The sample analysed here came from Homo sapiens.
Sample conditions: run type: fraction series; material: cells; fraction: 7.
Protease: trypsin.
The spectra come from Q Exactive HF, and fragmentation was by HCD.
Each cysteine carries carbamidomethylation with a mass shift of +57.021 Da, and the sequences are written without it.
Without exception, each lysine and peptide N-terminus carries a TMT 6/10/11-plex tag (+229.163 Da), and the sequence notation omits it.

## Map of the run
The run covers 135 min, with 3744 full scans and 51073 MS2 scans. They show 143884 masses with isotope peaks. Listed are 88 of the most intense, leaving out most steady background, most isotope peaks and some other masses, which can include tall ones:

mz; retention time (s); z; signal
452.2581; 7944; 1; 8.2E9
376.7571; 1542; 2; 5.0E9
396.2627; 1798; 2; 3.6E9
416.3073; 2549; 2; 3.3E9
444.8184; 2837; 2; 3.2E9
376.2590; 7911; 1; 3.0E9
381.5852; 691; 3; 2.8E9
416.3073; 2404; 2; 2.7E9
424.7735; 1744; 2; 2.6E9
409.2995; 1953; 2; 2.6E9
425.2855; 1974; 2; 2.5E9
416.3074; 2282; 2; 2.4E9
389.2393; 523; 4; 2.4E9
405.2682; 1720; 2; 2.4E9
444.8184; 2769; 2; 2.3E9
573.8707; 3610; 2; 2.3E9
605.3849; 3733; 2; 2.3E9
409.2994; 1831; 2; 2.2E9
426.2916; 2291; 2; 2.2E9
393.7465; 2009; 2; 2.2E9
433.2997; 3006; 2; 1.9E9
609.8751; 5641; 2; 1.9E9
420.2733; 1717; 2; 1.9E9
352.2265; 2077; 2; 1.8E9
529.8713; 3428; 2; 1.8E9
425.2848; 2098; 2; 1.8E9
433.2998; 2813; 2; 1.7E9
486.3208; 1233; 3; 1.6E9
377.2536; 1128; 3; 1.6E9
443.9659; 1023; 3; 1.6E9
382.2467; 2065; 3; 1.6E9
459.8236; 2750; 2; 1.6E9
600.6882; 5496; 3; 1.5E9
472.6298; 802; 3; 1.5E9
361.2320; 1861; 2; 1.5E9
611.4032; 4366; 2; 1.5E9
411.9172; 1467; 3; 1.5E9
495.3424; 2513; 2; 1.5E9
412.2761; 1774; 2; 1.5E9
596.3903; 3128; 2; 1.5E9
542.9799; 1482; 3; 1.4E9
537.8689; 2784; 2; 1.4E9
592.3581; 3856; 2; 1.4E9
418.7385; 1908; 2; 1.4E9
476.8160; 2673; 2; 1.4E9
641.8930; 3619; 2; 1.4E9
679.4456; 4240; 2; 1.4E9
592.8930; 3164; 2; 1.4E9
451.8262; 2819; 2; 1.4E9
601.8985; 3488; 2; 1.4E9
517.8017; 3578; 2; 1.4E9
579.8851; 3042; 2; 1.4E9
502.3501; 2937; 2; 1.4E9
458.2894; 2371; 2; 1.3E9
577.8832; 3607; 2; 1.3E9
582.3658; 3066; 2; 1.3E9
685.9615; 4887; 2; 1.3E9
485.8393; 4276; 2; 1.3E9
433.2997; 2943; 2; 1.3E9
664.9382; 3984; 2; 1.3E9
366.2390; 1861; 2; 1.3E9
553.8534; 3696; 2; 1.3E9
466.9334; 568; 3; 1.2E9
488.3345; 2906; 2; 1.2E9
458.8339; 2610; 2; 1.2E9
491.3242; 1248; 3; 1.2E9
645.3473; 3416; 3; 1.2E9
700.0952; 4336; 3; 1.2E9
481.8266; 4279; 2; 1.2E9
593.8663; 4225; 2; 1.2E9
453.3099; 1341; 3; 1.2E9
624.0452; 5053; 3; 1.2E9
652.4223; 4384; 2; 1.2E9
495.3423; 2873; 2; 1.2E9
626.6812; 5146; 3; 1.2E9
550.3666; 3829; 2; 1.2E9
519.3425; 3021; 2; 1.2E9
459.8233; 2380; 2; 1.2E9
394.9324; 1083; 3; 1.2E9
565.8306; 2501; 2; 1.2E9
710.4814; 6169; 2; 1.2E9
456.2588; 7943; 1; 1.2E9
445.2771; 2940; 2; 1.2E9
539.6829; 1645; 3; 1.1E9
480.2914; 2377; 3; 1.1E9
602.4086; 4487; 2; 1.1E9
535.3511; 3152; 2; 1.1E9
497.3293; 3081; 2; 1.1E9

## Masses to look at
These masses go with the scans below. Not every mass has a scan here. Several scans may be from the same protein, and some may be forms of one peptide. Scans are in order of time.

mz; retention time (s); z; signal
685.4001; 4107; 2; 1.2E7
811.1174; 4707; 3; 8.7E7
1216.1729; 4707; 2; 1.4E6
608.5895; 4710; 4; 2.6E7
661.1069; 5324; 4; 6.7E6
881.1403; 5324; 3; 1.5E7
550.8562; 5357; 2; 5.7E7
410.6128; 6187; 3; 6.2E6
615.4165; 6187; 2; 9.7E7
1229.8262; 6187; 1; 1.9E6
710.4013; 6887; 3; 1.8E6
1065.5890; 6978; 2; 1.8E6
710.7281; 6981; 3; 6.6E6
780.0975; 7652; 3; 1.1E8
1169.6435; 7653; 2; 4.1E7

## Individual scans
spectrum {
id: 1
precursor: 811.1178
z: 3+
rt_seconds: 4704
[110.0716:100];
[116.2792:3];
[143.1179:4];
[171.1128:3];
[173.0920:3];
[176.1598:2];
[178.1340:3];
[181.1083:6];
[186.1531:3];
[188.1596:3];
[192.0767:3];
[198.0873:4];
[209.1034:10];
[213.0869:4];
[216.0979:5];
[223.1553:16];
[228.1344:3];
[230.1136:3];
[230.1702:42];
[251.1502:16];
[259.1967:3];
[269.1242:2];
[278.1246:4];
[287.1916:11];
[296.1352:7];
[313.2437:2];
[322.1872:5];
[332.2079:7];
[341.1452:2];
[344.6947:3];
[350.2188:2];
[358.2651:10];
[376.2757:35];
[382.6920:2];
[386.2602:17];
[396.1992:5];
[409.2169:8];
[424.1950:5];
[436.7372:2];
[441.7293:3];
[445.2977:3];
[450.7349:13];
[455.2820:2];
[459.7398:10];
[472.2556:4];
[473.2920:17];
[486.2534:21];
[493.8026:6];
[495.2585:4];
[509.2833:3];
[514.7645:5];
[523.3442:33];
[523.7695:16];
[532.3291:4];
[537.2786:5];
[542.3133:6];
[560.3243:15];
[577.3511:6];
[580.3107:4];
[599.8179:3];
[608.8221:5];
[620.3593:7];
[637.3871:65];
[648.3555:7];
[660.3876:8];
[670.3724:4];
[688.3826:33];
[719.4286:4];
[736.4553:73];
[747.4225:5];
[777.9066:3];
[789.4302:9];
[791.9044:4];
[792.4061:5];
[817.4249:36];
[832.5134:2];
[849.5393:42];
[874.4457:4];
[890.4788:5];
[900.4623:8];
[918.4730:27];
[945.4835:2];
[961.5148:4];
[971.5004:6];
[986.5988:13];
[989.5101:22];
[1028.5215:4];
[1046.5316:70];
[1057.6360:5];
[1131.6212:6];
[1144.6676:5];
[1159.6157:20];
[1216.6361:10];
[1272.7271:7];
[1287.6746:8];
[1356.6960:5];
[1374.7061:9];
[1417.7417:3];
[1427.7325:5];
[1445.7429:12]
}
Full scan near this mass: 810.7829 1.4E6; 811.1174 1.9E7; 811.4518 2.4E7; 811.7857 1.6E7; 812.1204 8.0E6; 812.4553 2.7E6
Suggested sequence: GVSSQETAGIGASAHLVNFK
Confidence: 0.99
From: Nicotinamide phosphoribosyltransferase (NAMPT, P43490)
Peak identities:
H immonium	110.0716
GI-28 internal	143.1179
GI internal	171.1128
TA internal	173.0920
AH-28 internal	181.1083
SQ-18 internal	198.0873
AH internal	209.1034
SQ internal	216.0979
HL-28 internal	223.1553
GIG internal	228.1344
TAG internal	230.1136
whole tag	230.1702
HL internal	251.1502
a1	259.1967
SAH-18 internal	278.1246
b1	287.1916
SAH internal	296.1352
AHL internal	322.1872
HLV internal	350.2188
a2	358.2651
y1	376.2757
b2	386.2602
SAHL internal	409.2169
a3	445.2977
b3-18	455.2820
b3	473.2920
y6^2	493.8026
y2	523.3442
a4	532.3291
b4-18	542.3133
b4	560.3243
y3-17	620.3593
y3	637.3871
a5	660.3876
b5-18	670.3724
b5	688.3826
y4-17	719.4286
y4	736.4553
a6	789.4302
b15^2	791.9044
b15^2 13C	792.4061
b6	817.4249
y5-17	832.5134
y5	849.5393
a7	890.4788
b7-18	900.4623
b7	918.4730
a8	961.5148
b8-18	971.5004
y6	986.5988
b8	989.5101
b9	1046.5316
y7	1057.6360
a10	1131.6212
y8	1144.6676
b10	1159.6157
b11	1216.6361
y10	1272.7271
b12	1287.6746
b13-18	1356.6960
b13	1374.7061
a14	1417.7417
b14-18	1427.7325
b14	1445.7429

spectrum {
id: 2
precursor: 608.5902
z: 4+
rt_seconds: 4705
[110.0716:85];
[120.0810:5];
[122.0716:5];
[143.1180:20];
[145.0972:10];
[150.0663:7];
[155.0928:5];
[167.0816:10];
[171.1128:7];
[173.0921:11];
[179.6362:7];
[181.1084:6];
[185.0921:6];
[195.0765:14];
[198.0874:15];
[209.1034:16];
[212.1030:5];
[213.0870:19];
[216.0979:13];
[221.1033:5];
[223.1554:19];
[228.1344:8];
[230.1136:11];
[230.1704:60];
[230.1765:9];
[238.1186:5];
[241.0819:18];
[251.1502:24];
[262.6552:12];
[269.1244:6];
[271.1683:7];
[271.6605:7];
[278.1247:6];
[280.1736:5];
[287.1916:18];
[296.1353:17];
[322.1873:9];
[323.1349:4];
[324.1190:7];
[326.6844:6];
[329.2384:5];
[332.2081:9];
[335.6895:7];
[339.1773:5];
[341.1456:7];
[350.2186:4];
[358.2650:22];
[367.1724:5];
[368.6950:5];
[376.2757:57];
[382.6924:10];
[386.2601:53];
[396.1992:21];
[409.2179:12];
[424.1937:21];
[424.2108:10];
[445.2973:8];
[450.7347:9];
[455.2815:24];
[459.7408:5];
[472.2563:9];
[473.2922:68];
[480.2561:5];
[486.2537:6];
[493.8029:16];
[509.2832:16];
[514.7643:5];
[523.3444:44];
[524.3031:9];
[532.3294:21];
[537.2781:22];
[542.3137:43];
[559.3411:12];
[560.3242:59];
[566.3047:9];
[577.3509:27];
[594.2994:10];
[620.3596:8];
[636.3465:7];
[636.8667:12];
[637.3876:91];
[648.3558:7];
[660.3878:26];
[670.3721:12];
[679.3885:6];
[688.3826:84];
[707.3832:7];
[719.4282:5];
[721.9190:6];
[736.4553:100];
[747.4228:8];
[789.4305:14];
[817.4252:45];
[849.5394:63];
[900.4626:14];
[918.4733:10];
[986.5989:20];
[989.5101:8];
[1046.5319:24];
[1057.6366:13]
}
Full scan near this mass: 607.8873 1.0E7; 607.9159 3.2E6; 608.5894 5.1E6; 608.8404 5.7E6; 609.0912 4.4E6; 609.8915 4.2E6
The same neutral mass as scan 1, in a different charge state and at about the same time. The peaks in common include that scan's y1, y2, y3, y4, y5, y6, y6^2 and y7.
Suggested sequence: GVSSQETAGIGASAHLVNFK
Confidence: 0.99
From: Nicotinamide phosphoribosyltransferase (NAMPT, P43490)
Peak identities:
H immonium	110.0716
F immonium	120.0810
GI-28 internal	143.1180
TA-28 internal	145.0972
GI internal	171.1128
TA internal	173.0921
AH-28 internal	181.1084
SQ-18 internal	198.0874
AH internal	209.1034
TAG-18 internal	212.1030
SQ internal	216.0979
HL-28 internal	223.1554
GIG internal	228.1344
TAG internal	230.1136
whole tag	230.1704
HL internal	251.1502
SAH-18 internal	278.1247
b1	287.1916
SAH internal	296.1353
AHL internal	322.1873
HLV internal	350.2186
a2	358.2650
ASAH internal	367.1724
y1	376.2757
b2	386.2601
SAHL internal	409.2179
a3	445.2973
b3-18	455.2815
b3	473.2922
y6^2	493.8029
y2	523.3444
a4	532.3294
b4-18	542.3137
b4	560.3242
y3-17	620.3596
y10^2	636.8667
y3	637.3876
a5	660.3878
b5-18	670.3721
b5	688.3826
y4-17	719.4282
y12^2	721.9190
y4	736.4553
a6	789.4305
b6	817.4252
y5	849.5394
b7-18	900.4626
b7	918.4733
y6	986.5989
b8	989.5101
b9	1046.5319
y7	1057.6366

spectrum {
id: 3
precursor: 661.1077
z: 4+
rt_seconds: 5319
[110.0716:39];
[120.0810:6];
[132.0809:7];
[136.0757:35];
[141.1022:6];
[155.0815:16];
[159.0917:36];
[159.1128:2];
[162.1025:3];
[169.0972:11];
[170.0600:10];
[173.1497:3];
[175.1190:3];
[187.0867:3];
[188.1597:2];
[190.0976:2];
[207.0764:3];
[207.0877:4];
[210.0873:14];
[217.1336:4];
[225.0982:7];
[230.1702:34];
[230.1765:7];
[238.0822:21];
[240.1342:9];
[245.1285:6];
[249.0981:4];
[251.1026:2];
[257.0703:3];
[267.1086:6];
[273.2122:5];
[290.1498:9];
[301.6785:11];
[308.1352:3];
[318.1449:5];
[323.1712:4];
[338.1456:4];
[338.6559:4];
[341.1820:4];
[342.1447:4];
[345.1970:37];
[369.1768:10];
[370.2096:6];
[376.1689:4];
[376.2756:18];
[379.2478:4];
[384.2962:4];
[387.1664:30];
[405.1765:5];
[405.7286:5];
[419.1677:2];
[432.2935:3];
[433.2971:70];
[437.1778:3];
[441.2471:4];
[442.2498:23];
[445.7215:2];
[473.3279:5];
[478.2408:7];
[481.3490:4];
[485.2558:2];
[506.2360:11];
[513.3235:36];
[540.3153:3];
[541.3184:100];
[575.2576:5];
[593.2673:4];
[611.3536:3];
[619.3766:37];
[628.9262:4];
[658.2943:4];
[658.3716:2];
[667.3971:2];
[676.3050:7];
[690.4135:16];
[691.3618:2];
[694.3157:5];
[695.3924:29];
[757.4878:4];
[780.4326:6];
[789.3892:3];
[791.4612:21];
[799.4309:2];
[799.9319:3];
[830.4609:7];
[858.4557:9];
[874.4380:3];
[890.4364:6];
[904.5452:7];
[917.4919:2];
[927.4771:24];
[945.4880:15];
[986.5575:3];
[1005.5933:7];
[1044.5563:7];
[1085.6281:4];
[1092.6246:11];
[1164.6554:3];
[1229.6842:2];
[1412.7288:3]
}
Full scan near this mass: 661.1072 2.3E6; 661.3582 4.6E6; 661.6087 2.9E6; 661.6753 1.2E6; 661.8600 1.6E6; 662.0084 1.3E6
Suggested sequence: DPVPGYSVPAAEHSTITAWGK
Confidence: 0.99
From: Nicotinamide phosphoribosyltransferase (NAMPT, P43490)
Peak identities:
H immonium	110.0716
Y immonium	136.0757
PA-28 internal	141.1022
PG internal	155.0815
W immonium	159.0917
PA internal	169.0972
HS-18 internal	207.0877
HS internal	225.0982
whole tag	230.1702
PAA internal	240.1342
EH-18 internal	249.0981
YS internal	251.1026
EH internal	267.1086
y3-17^2	301.6785
PGY internal	318.1449
AEH internal	338.1456
b1	345.1970
PAAE internal	369.1768
y1	376.2756
PGYS internal	405.1765
y2	433.2971
b2	442.2498
PAAEH internal	506.2360
a3	513.3235
b3	541.3184
PAAEHS internal	593.2673
y3	619.3766
a5	667.3971
y4	690.4135
b5	695.3924
y5	791.4612
y13^2	799.4309
y13^2 13C	799.9319
a6	830.4609
b6	858.4557
y6	904.5452
a7	917.4919
b7-18	927.4771
b7	945.4880
y7	1005.5933
b8	1044.5563
y8	1092.6246
y9	1229.6842
b12	1412.7288

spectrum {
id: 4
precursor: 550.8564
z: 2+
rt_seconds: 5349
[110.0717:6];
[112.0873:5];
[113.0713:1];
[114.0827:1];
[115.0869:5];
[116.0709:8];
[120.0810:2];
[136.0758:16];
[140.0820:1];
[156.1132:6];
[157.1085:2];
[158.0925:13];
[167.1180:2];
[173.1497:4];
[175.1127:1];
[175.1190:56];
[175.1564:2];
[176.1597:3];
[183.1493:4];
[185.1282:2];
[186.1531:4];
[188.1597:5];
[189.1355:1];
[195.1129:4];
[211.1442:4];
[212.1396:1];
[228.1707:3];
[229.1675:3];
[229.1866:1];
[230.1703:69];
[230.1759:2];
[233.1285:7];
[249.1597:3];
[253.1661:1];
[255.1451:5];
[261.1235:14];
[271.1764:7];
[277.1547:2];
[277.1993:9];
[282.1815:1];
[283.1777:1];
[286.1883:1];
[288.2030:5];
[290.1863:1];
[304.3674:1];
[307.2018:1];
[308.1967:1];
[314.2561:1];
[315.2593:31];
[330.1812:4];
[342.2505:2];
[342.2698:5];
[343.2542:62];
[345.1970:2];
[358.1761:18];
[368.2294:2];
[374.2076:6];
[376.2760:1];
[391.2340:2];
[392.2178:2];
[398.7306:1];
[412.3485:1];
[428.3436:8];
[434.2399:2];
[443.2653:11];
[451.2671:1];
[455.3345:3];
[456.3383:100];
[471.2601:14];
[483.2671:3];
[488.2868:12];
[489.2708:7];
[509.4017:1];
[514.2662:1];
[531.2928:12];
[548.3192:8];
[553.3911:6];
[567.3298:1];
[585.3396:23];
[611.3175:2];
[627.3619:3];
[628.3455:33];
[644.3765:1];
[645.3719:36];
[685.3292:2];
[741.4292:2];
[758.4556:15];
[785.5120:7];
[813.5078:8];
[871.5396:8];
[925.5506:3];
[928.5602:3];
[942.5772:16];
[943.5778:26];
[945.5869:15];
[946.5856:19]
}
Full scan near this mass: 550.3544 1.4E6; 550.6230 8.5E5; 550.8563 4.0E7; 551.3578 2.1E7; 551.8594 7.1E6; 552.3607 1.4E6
Suggested sequence: LLPPYLR
Confidence: 0.99
From: Nicotinamide phosphoribosyltransferase (NAMPT, P43490)
Peak identities:
R-17 immonium	112.0873
Y immonium	136.0758
y1-18	157.1085
y1-17	158.0925
PP-28 internal	167.1180
y1	175.1190
LP-28 internal	183.1493
PP internal	195.1129
LP internal	211.1442
whole tag	230.1703
PY-28 internal	233.1285
YL-28 internal	249.1597
PY internal	261.1235
y2-17	271.1764
YL internal	277.1547
y2	288.2030
LPP internal	308.1967
a1	315.2593
b1	343.2542
PPY internal	358.1761
PYL internal	374.2076
a2	428.3436
y3-17	434.2399
y3	451.2671
b2	456.3383
LPPY internal	471.2601
y4-17	531.2928
y4	548.3192
b3	553.3911
y5-17	628.3455
y5	645.3719
y6-17	741.4292
y6	758.4556
a5	785.5120
b5	813.5078

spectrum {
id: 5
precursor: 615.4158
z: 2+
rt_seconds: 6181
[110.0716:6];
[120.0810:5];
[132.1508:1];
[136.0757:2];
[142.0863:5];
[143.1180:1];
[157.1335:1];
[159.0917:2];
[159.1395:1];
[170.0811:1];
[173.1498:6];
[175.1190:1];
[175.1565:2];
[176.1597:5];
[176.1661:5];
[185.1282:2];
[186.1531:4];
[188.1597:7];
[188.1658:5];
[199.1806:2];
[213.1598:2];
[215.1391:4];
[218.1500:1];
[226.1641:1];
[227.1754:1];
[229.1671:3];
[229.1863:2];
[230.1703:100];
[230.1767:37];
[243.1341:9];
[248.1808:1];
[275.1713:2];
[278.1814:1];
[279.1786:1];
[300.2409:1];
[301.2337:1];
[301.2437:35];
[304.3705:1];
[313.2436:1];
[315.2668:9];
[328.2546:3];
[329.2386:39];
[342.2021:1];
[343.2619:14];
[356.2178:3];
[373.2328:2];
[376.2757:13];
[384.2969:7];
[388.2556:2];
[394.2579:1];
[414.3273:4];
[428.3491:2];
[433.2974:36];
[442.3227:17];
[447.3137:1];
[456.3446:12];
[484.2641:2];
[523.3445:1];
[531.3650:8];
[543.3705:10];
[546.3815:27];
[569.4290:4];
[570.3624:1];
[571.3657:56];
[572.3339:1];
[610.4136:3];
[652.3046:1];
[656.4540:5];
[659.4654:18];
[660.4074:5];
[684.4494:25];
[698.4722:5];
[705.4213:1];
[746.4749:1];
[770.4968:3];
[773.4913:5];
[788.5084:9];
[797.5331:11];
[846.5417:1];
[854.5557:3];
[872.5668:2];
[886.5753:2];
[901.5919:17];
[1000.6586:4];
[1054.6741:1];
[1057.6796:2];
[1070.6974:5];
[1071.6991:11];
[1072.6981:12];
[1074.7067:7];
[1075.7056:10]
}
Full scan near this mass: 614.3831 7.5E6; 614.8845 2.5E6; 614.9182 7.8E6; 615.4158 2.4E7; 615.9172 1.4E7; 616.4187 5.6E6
Suggested sequence: VLEILGK
Confidence: 0.99
From: Nicotinamide phosphoribosyltransferase (NAMPT, P43490)
Peak identities:
IL-28 internal	199.1806
LE-28 internal	215.1391
IL internal	227.1754
whole tag	230.1703
LE internal	243.1341
a1	301.2437
b1	329.2386
LEI internal	356.2178
y1	376.2757
a2	414.3273
y2	433.2974
b2	442.3227
a3	543.3705
y3	546.3815
b3	571.3657
a4	656.4540
y4	659.4654
b4	684.4494
y5-18	770.4968
y5	788.5084
b5	797.5331
b6	854.5557
y6	901.5919

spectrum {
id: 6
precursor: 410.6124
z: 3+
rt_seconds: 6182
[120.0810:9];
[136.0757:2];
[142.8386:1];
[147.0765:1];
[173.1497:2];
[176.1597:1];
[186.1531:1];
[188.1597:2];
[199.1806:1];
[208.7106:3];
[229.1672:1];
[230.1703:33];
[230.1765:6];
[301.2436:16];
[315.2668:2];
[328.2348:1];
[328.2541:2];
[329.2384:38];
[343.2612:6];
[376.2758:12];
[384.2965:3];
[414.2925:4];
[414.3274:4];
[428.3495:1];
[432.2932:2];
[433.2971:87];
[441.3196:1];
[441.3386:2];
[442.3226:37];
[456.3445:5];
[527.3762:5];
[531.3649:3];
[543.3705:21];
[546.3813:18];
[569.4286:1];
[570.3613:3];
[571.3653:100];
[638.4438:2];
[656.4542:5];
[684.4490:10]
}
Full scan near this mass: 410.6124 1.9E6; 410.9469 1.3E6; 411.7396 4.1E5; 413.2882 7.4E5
The same neutral mass as scan 5, in a different charge state and at about the same time. The peaks in common include scan 5's b1, b2, b3, b4, y1, y2 and y3.
Suggested sequence: VLEILGK
Confidence: 0.98
From: Nicotinamide phosphoribosyltransferase (NAMPT, P43490)
Peak identities:
whole tag	230.1703
a1	301.2436
b1	329.2384
y1	376.2758
a2	414.3274
y2	433.2971
b2	442.3226
a3	543.3705
y3	546.3813
b3	571.3653
a4	656.4542
b4	684.4490

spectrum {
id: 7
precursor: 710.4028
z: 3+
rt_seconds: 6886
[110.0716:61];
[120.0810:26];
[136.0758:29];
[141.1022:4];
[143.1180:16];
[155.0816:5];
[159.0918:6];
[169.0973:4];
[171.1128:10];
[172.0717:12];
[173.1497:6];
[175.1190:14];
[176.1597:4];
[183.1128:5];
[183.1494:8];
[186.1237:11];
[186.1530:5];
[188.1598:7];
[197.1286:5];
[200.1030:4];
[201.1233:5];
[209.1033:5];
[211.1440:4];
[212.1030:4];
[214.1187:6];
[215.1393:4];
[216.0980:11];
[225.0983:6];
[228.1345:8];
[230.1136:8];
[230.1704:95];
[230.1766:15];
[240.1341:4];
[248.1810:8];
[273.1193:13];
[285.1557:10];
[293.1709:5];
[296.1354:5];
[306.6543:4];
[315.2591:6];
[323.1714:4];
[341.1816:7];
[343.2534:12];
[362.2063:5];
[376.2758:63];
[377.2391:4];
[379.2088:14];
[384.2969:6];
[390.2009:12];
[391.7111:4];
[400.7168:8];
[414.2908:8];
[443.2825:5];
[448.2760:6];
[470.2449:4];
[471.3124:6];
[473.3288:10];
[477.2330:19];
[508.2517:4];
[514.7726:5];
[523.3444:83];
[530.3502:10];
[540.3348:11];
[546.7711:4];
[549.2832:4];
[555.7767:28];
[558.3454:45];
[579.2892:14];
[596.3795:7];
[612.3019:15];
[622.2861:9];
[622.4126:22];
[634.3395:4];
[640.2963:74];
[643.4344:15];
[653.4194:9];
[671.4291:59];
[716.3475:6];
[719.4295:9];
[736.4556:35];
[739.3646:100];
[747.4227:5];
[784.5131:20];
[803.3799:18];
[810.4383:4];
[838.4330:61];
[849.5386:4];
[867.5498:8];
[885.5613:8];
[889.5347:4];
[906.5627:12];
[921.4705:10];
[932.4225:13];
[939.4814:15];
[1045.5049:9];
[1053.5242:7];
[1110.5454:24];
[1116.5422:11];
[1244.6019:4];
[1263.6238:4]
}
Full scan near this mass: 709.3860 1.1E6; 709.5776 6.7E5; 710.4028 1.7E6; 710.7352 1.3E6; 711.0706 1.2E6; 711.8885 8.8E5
Suggested sequence: CSYVVTNGLGINVFK
Confidence: 0.99
From: Nicotinamide phosphoribosyltransferase (NAMPT, P43490)
Peak identities:
F immonium	120.0810
Y immonium	136.0758
GL-28 internal	143.1180
GL internal	171.1128
NG internal	172.0717
VT-18 internal	183.1128
NV-28 internal	186.1237
VT internal	201.1233
NV internal	214.1187
TN internal	216.0980
IN internal	228.1345
whole tag	230.1704
TNG internal	273.1193
NGL internal	285.1557
a1	362.2063
y1	376.2758
b1	390.2009
b2	477.2330
y2	523.3444
a3	612.3019
b3-18	622.2861
y3	622.4126
b3	640.2963
y4-17	719.4295
y4	736.4556
b4	739.3646
a5	810.4383
b5	838.4330
y5	849.5386
y6-17	889.5347
y6	906.5627
b6-18	921.4705
b6	939.4814
b7	1053.5242
b8	1110.5454
b10-17	1263.6238

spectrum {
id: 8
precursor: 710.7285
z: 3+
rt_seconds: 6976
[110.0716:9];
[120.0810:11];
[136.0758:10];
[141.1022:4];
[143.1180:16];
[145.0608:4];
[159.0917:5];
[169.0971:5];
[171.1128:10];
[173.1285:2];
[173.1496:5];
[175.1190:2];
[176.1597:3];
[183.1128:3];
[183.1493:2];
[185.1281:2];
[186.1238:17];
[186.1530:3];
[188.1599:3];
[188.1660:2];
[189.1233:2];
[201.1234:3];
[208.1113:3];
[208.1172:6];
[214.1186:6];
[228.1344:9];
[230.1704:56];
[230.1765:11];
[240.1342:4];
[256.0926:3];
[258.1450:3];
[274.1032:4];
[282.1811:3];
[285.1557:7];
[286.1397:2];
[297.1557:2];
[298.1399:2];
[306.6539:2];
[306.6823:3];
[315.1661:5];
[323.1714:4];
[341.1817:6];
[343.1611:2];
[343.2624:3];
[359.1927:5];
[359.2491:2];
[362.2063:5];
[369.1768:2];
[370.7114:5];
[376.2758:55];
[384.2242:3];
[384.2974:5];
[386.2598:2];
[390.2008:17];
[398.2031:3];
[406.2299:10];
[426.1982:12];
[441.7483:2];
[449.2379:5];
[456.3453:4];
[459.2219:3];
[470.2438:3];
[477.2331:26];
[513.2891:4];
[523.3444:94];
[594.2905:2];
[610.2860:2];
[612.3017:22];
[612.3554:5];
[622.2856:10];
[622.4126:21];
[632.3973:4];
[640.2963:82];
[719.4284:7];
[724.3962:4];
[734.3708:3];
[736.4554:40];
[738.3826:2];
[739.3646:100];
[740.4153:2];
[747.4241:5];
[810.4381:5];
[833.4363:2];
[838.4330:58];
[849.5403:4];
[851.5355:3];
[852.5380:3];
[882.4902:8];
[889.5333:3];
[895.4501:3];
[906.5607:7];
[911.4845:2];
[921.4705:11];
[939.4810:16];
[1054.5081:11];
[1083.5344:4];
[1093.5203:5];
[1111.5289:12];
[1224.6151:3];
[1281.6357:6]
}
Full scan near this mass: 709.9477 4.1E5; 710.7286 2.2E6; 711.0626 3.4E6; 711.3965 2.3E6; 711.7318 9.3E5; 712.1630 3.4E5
Against scan 7, the neutral mass is about 0.98 Da heavier. The peaks in common include that scan's b5, b6, y1, y2, y3, y4, y5 and y6. Shifted by that mass: that scan's b7 to 1054.5081, b8 to 1111.5289.
Suggested sequence: CSYVVTN[+0.9840]GLGINVFK
Confidence: 0.99
From: Nicotinamide phosphoribosyltransferase (NAMPT, P43490)
Peak identities:
F immonium	120.0810
Y immonium	136.0758
GL-28 internal	143.1180
GL internal	171.1128
VT-28 internal	173.1285
VT-18 internal	183.1128
NV-28 internal	186.1238
VT internal	201.1234
NV internal	214.1186
IN internal	228.1344
whole tag	230.1704
TN[+0.9840]G-18 internal	256.0926
TN[+0.9840]G internal	274.1032
GIN internal	285.1557
N[+0.9840]GL internal	286.1397
N[+0.9840]GLG internal	343.1611
y1-17	359.2491
a1	362.2063
y1	376.2758
GINV internal	384.2242
b1	390.2008
a2	449.2379
b2-18	459.2219
b2	477.2331
y2	523.3444
a3	612.3017
b3-18	622.2856
y3	622.4126
b3	640.2963
y4-17	719.4284
y4	736.4554
b4	739.3646
a5	810.4381
b5	838.4330
y5	849.5403
y6-17	889.5333
y6	906.5607
a6	911.4845
b6-18	921.4705
b6	939.4810
b7	1054.5081
a8	1083.5344
b8-18	1093.5203
b8	1111.5289
b9	1224.6151
b10	1281.6357

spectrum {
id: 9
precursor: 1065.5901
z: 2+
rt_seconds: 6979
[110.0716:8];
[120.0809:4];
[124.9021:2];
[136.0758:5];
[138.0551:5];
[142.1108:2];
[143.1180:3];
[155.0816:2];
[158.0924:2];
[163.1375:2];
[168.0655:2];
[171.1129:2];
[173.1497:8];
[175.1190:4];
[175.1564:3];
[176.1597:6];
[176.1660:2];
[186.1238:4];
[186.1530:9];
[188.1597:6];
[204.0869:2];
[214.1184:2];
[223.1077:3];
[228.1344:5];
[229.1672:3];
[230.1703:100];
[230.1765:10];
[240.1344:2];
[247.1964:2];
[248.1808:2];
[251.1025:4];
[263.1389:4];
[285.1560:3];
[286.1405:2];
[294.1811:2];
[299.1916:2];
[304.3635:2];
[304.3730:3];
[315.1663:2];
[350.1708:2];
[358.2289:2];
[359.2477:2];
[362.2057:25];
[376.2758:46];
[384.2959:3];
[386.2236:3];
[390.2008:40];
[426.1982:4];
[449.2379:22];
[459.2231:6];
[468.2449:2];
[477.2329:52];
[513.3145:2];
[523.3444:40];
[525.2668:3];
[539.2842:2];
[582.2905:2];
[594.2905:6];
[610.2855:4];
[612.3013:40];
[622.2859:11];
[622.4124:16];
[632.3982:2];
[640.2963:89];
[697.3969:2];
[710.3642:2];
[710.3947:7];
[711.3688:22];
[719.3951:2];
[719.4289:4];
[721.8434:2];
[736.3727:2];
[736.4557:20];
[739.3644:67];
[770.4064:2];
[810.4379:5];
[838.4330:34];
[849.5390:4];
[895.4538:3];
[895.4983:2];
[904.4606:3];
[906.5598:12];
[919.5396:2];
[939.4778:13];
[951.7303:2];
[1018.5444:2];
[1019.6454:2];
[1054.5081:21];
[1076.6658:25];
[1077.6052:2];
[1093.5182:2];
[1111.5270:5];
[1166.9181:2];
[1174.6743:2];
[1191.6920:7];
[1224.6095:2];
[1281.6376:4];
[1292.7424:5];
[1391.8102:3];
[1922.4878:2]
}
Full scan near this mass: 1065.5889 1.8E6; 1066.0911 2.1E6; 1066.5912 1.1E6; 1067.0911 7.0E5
Same neutral mass as scan 8, in a different charge state and at about the same time. The peaks in common include that scan's b9, b10, y1, y2, y3, y4, y5 and y6.
Suggested sequence: CSYVVTN[+0.9840]GLGINVFK
Confidence: 0.99
From: Nicotinamide phosphoribosyltransferase (NAMPT, P43490)
Peak identities:
F immonium	120.0809
Y immonium	136.0758
GL-28 internal	143.1180
GL internal	171.1129
NV-28 internal	186.1238
NV internal	214.1184
SY-28 internal	223.1077
IN internal	228.1344
whole tag	230.1703
SY internal	251.1025
YV internal	263.1389
GIN internal	285.1560
N[+0.9840]GL internal	286.1405
SYV internal	350.1708
y1-17	359.2477
a1	362.2057
y1	376.2758
b1	390.2008
a2	449.2379
b2-18	459.2231
b2	477.2329
y2	523.3444
a3	612.3013
b3-18	622.2859
y3	622.4124
b3	640.2963
a4	711.3688
y4-17	719.4289
y4	736.4557
b4	739.3644
a5	810.4379
b5	838.4330
y5	849.5390
y6	906.5598
b6	939.4778
y7	1019.6454
b7	1054.5081
y8	1076.6658
b8-18	1093.5182
b8	1111.5270
y9-17	1174.6743
y9	1191.6920
b9	1224.6095
b10	1281.6376
y10	1292.7424
y11	1391.8102

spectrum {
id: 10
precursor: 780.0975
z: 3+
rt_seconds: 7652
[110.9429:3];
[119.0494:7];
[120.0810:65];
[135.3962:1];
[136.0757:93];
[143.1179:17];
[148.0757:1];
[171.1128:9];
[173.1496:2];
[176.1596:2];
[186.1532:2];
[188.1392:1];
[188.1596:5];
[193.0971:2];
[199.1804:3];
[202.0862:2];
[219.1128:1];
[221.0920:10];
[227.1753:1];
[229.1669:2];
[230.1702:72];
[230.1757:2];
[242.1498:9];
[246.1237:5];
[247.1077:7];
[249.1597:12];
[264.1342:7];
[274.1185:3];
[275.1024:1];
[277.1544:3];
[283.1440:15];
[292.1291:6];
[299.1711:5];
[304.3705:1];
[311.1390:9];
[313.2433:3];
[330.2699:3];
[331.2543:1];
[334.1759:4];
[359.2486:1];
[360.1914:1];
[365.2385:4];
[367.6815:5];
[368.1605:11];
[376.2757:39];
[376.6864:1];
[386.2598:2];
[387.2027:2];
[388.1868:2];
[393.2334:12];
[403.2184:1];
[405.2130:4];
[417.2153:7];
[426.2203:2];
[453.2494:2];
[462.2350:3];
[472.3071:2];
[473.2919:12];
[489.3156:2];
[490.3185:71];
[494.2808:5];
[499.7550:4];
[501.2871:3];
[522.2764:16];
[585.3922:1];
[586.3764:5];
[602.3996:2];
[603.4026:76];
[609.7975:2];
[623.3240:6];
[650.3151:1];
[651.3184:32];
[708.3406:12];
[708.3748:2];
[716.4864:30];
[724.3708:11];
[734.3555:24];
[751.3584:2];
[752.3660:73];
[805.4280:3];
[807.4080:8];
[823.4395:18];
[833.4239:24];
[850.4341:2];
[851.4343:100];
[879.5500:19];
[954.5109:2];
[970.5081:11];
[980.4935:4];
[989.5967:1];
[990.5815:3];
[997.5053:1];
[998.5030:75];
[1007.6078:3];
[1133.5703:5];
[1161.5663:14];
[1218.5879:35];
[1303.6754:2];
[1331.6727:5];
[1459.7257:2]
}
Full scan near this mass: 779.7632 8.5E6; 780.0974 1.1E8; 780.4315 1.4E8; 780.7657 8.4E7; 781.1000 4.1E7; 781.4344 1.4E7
Suggested sequence: YEETVFYGLQYILNK
Confidence: 0.99
From: Nicotinamide phosphoribosyltransferase (NAMPT, P43490)
Peak identities:
F immonium	120.0810
Y immonium	136.0757
GL-28 internal	143.1179
GL internal	171.1128
YG-28 internal	193.0971
IL-28 internal	199.1804
YG internal	221.0920
IL internal	227.1753
whole tag	230.1702
LQ internal	242.1498
YI-28 internal	249.1597
QY-28 internal	264.1342
YI internal	277.1544
FY-28 internal	283.1440
QY internal	292.1291
GLQ internal	299.1711
FY internal	311.1390
YGL internal	334.1759
y1-17	359.2486
a1	365.2385
FYG internal	368.1605
y1	376.2757
b1	393.2334
LQY internal	405.2130
YGLQ internal	462.2350
y2-18	472.3071
y2-17	473.2919
y2	490.3185
a2	494.2808
b2	522.2764
y3-18	585.3922
y3-17	586.3764
y3	603.4026
a3	623.3240
b3	651.3184
y4	716.4864
a4	724.3708
b4-18	734.3555
b4	752.3660
a5	823.4395
b5-18	833.4239
b5	851.4343
y5	879.5500
a6	970.5081
b6-18	980.4935
y6-17	990.5815
b6	998.5030
y6	1007.6078
a7	1133.5703
b7	1161.5663
b8	1218.5879
a9	1303.6754
b9	1331.6727
b10	1459.7257

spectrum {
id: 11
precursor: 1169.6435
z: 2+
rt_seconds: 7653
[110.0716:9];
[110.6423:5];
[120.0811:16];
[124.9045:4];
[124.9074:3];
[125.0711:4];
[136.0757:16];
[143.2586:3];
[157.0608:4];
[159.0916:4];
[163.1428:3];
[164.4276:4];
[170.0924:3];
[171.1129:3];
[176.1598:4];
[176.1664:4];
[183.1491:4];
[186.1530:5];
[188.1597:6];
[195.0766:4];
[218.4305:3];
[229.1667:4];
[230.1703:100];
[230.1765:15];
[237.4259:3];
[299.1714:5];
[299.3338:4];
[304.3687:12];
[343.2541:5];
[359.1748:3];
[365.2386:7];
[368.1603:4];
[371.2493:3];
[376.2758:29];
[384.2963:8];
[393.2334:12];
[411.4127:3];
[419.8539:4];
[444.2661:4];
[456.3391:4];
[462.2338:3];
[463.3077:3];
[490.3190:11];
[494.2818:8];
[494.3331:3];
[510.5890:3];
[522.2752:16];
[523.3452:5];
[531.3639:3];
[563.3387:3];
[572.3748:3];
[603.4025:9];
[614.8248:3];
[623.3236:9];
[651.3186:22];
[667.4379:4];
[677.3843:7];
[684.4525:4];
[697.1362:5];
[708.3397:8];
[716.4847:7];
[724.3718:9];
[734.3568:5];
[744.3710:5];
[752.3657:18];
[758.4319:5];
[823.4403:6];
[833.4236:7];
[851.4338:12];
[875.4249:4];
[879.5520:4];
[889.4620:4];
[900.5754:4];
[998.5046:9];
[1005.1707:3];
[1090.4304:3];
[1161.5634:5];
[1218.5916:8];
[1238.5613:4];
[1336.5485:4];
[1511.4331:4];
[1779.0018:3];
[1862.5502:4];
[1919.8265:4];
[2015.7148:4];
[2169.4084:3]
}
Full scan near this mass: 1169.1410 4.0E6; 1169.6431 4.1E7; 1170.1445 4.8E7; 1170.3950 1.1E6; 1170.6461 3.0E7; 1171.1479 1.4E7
Same neutral mass as scan 10, at another charge and at about the same time. Recurring here: that scan's b6, b7, b8, y1, y2, y3, y4 and y5.
Suggested sequence: YEETVFYGLQYILNK
Confidence: 0.99
From: Nicotinamide phosphoribosyltransferase (NAMPT, P43490)
Peak identities:
F immonium	120.0811
Y immonium	136.0757
whole tag	230.1703
GLQ internal	299.1714
a1	365.2386
FYG internal	368.1603
y1	376.2758
b1	393.2334
YGLQ internal	462.2338
y2	490.3190
a2	494.2818
b2	522.2752
y3	603.4025
a3	623.3236
b3	651.3186
y4	716.4847
a4	724.3718
b4-18	734.3568
b4	752.3657
a5	823.4403
b5-18	833.4236
b5	851.4338
y5	879.5520
b6	998.5046
b7	1161.5634
b8	1218.5916

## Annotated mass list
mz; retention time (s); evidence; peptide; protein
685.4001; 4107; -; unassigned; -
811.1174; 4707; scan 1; GVSSQETAGIGASAHLVNFK; NAMPT
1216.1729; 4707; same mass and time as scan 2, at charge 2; GVSSQETAGIGASAHLVNFK; NAMPT
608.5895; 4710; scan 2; GVSSQETAGIGASAHLVNFK; NAMPT
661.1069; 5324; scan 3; DPVPGYSVPAAEHSTITAWGK; NAMPT
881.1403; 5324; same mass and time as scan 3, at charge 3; DPVPGYSVPAAEHSTITAWGK; NAMPT
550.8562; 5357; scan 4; LLPPYLR; NAMPT
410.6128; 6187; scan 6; VLEILGK; NAMPT
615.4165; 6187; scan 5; VLEILGK; NAMPT
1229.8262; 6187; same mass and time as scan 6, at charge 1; VLEILGK; NAMPT
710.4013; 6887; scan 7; CSYVVTNGLGINVFK; NAMPT
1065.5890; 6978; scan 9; CSYVVTN[+0.9840]GLGINVFK; NAMPT
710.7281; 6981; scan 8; CSYVVTN[+0.9840]GLGINVFK; NAMPT
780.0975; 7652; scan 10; YEETVFYGLQYILNK; NAMPT
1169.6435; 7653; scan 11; YEETVFYGLQYILNK; NAMPT

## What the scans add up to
- Scans 1, 2, 3, 4, 5, 6, 7, 8, 9, 10 and 11: 6 peptides of Nicotinamide phosphoribosyltransferase (NAMPT, P43490). These scans cover residues 54-68, 197-216, 235-255, 324-330, 343-349 and 401-415 of its 491 residues.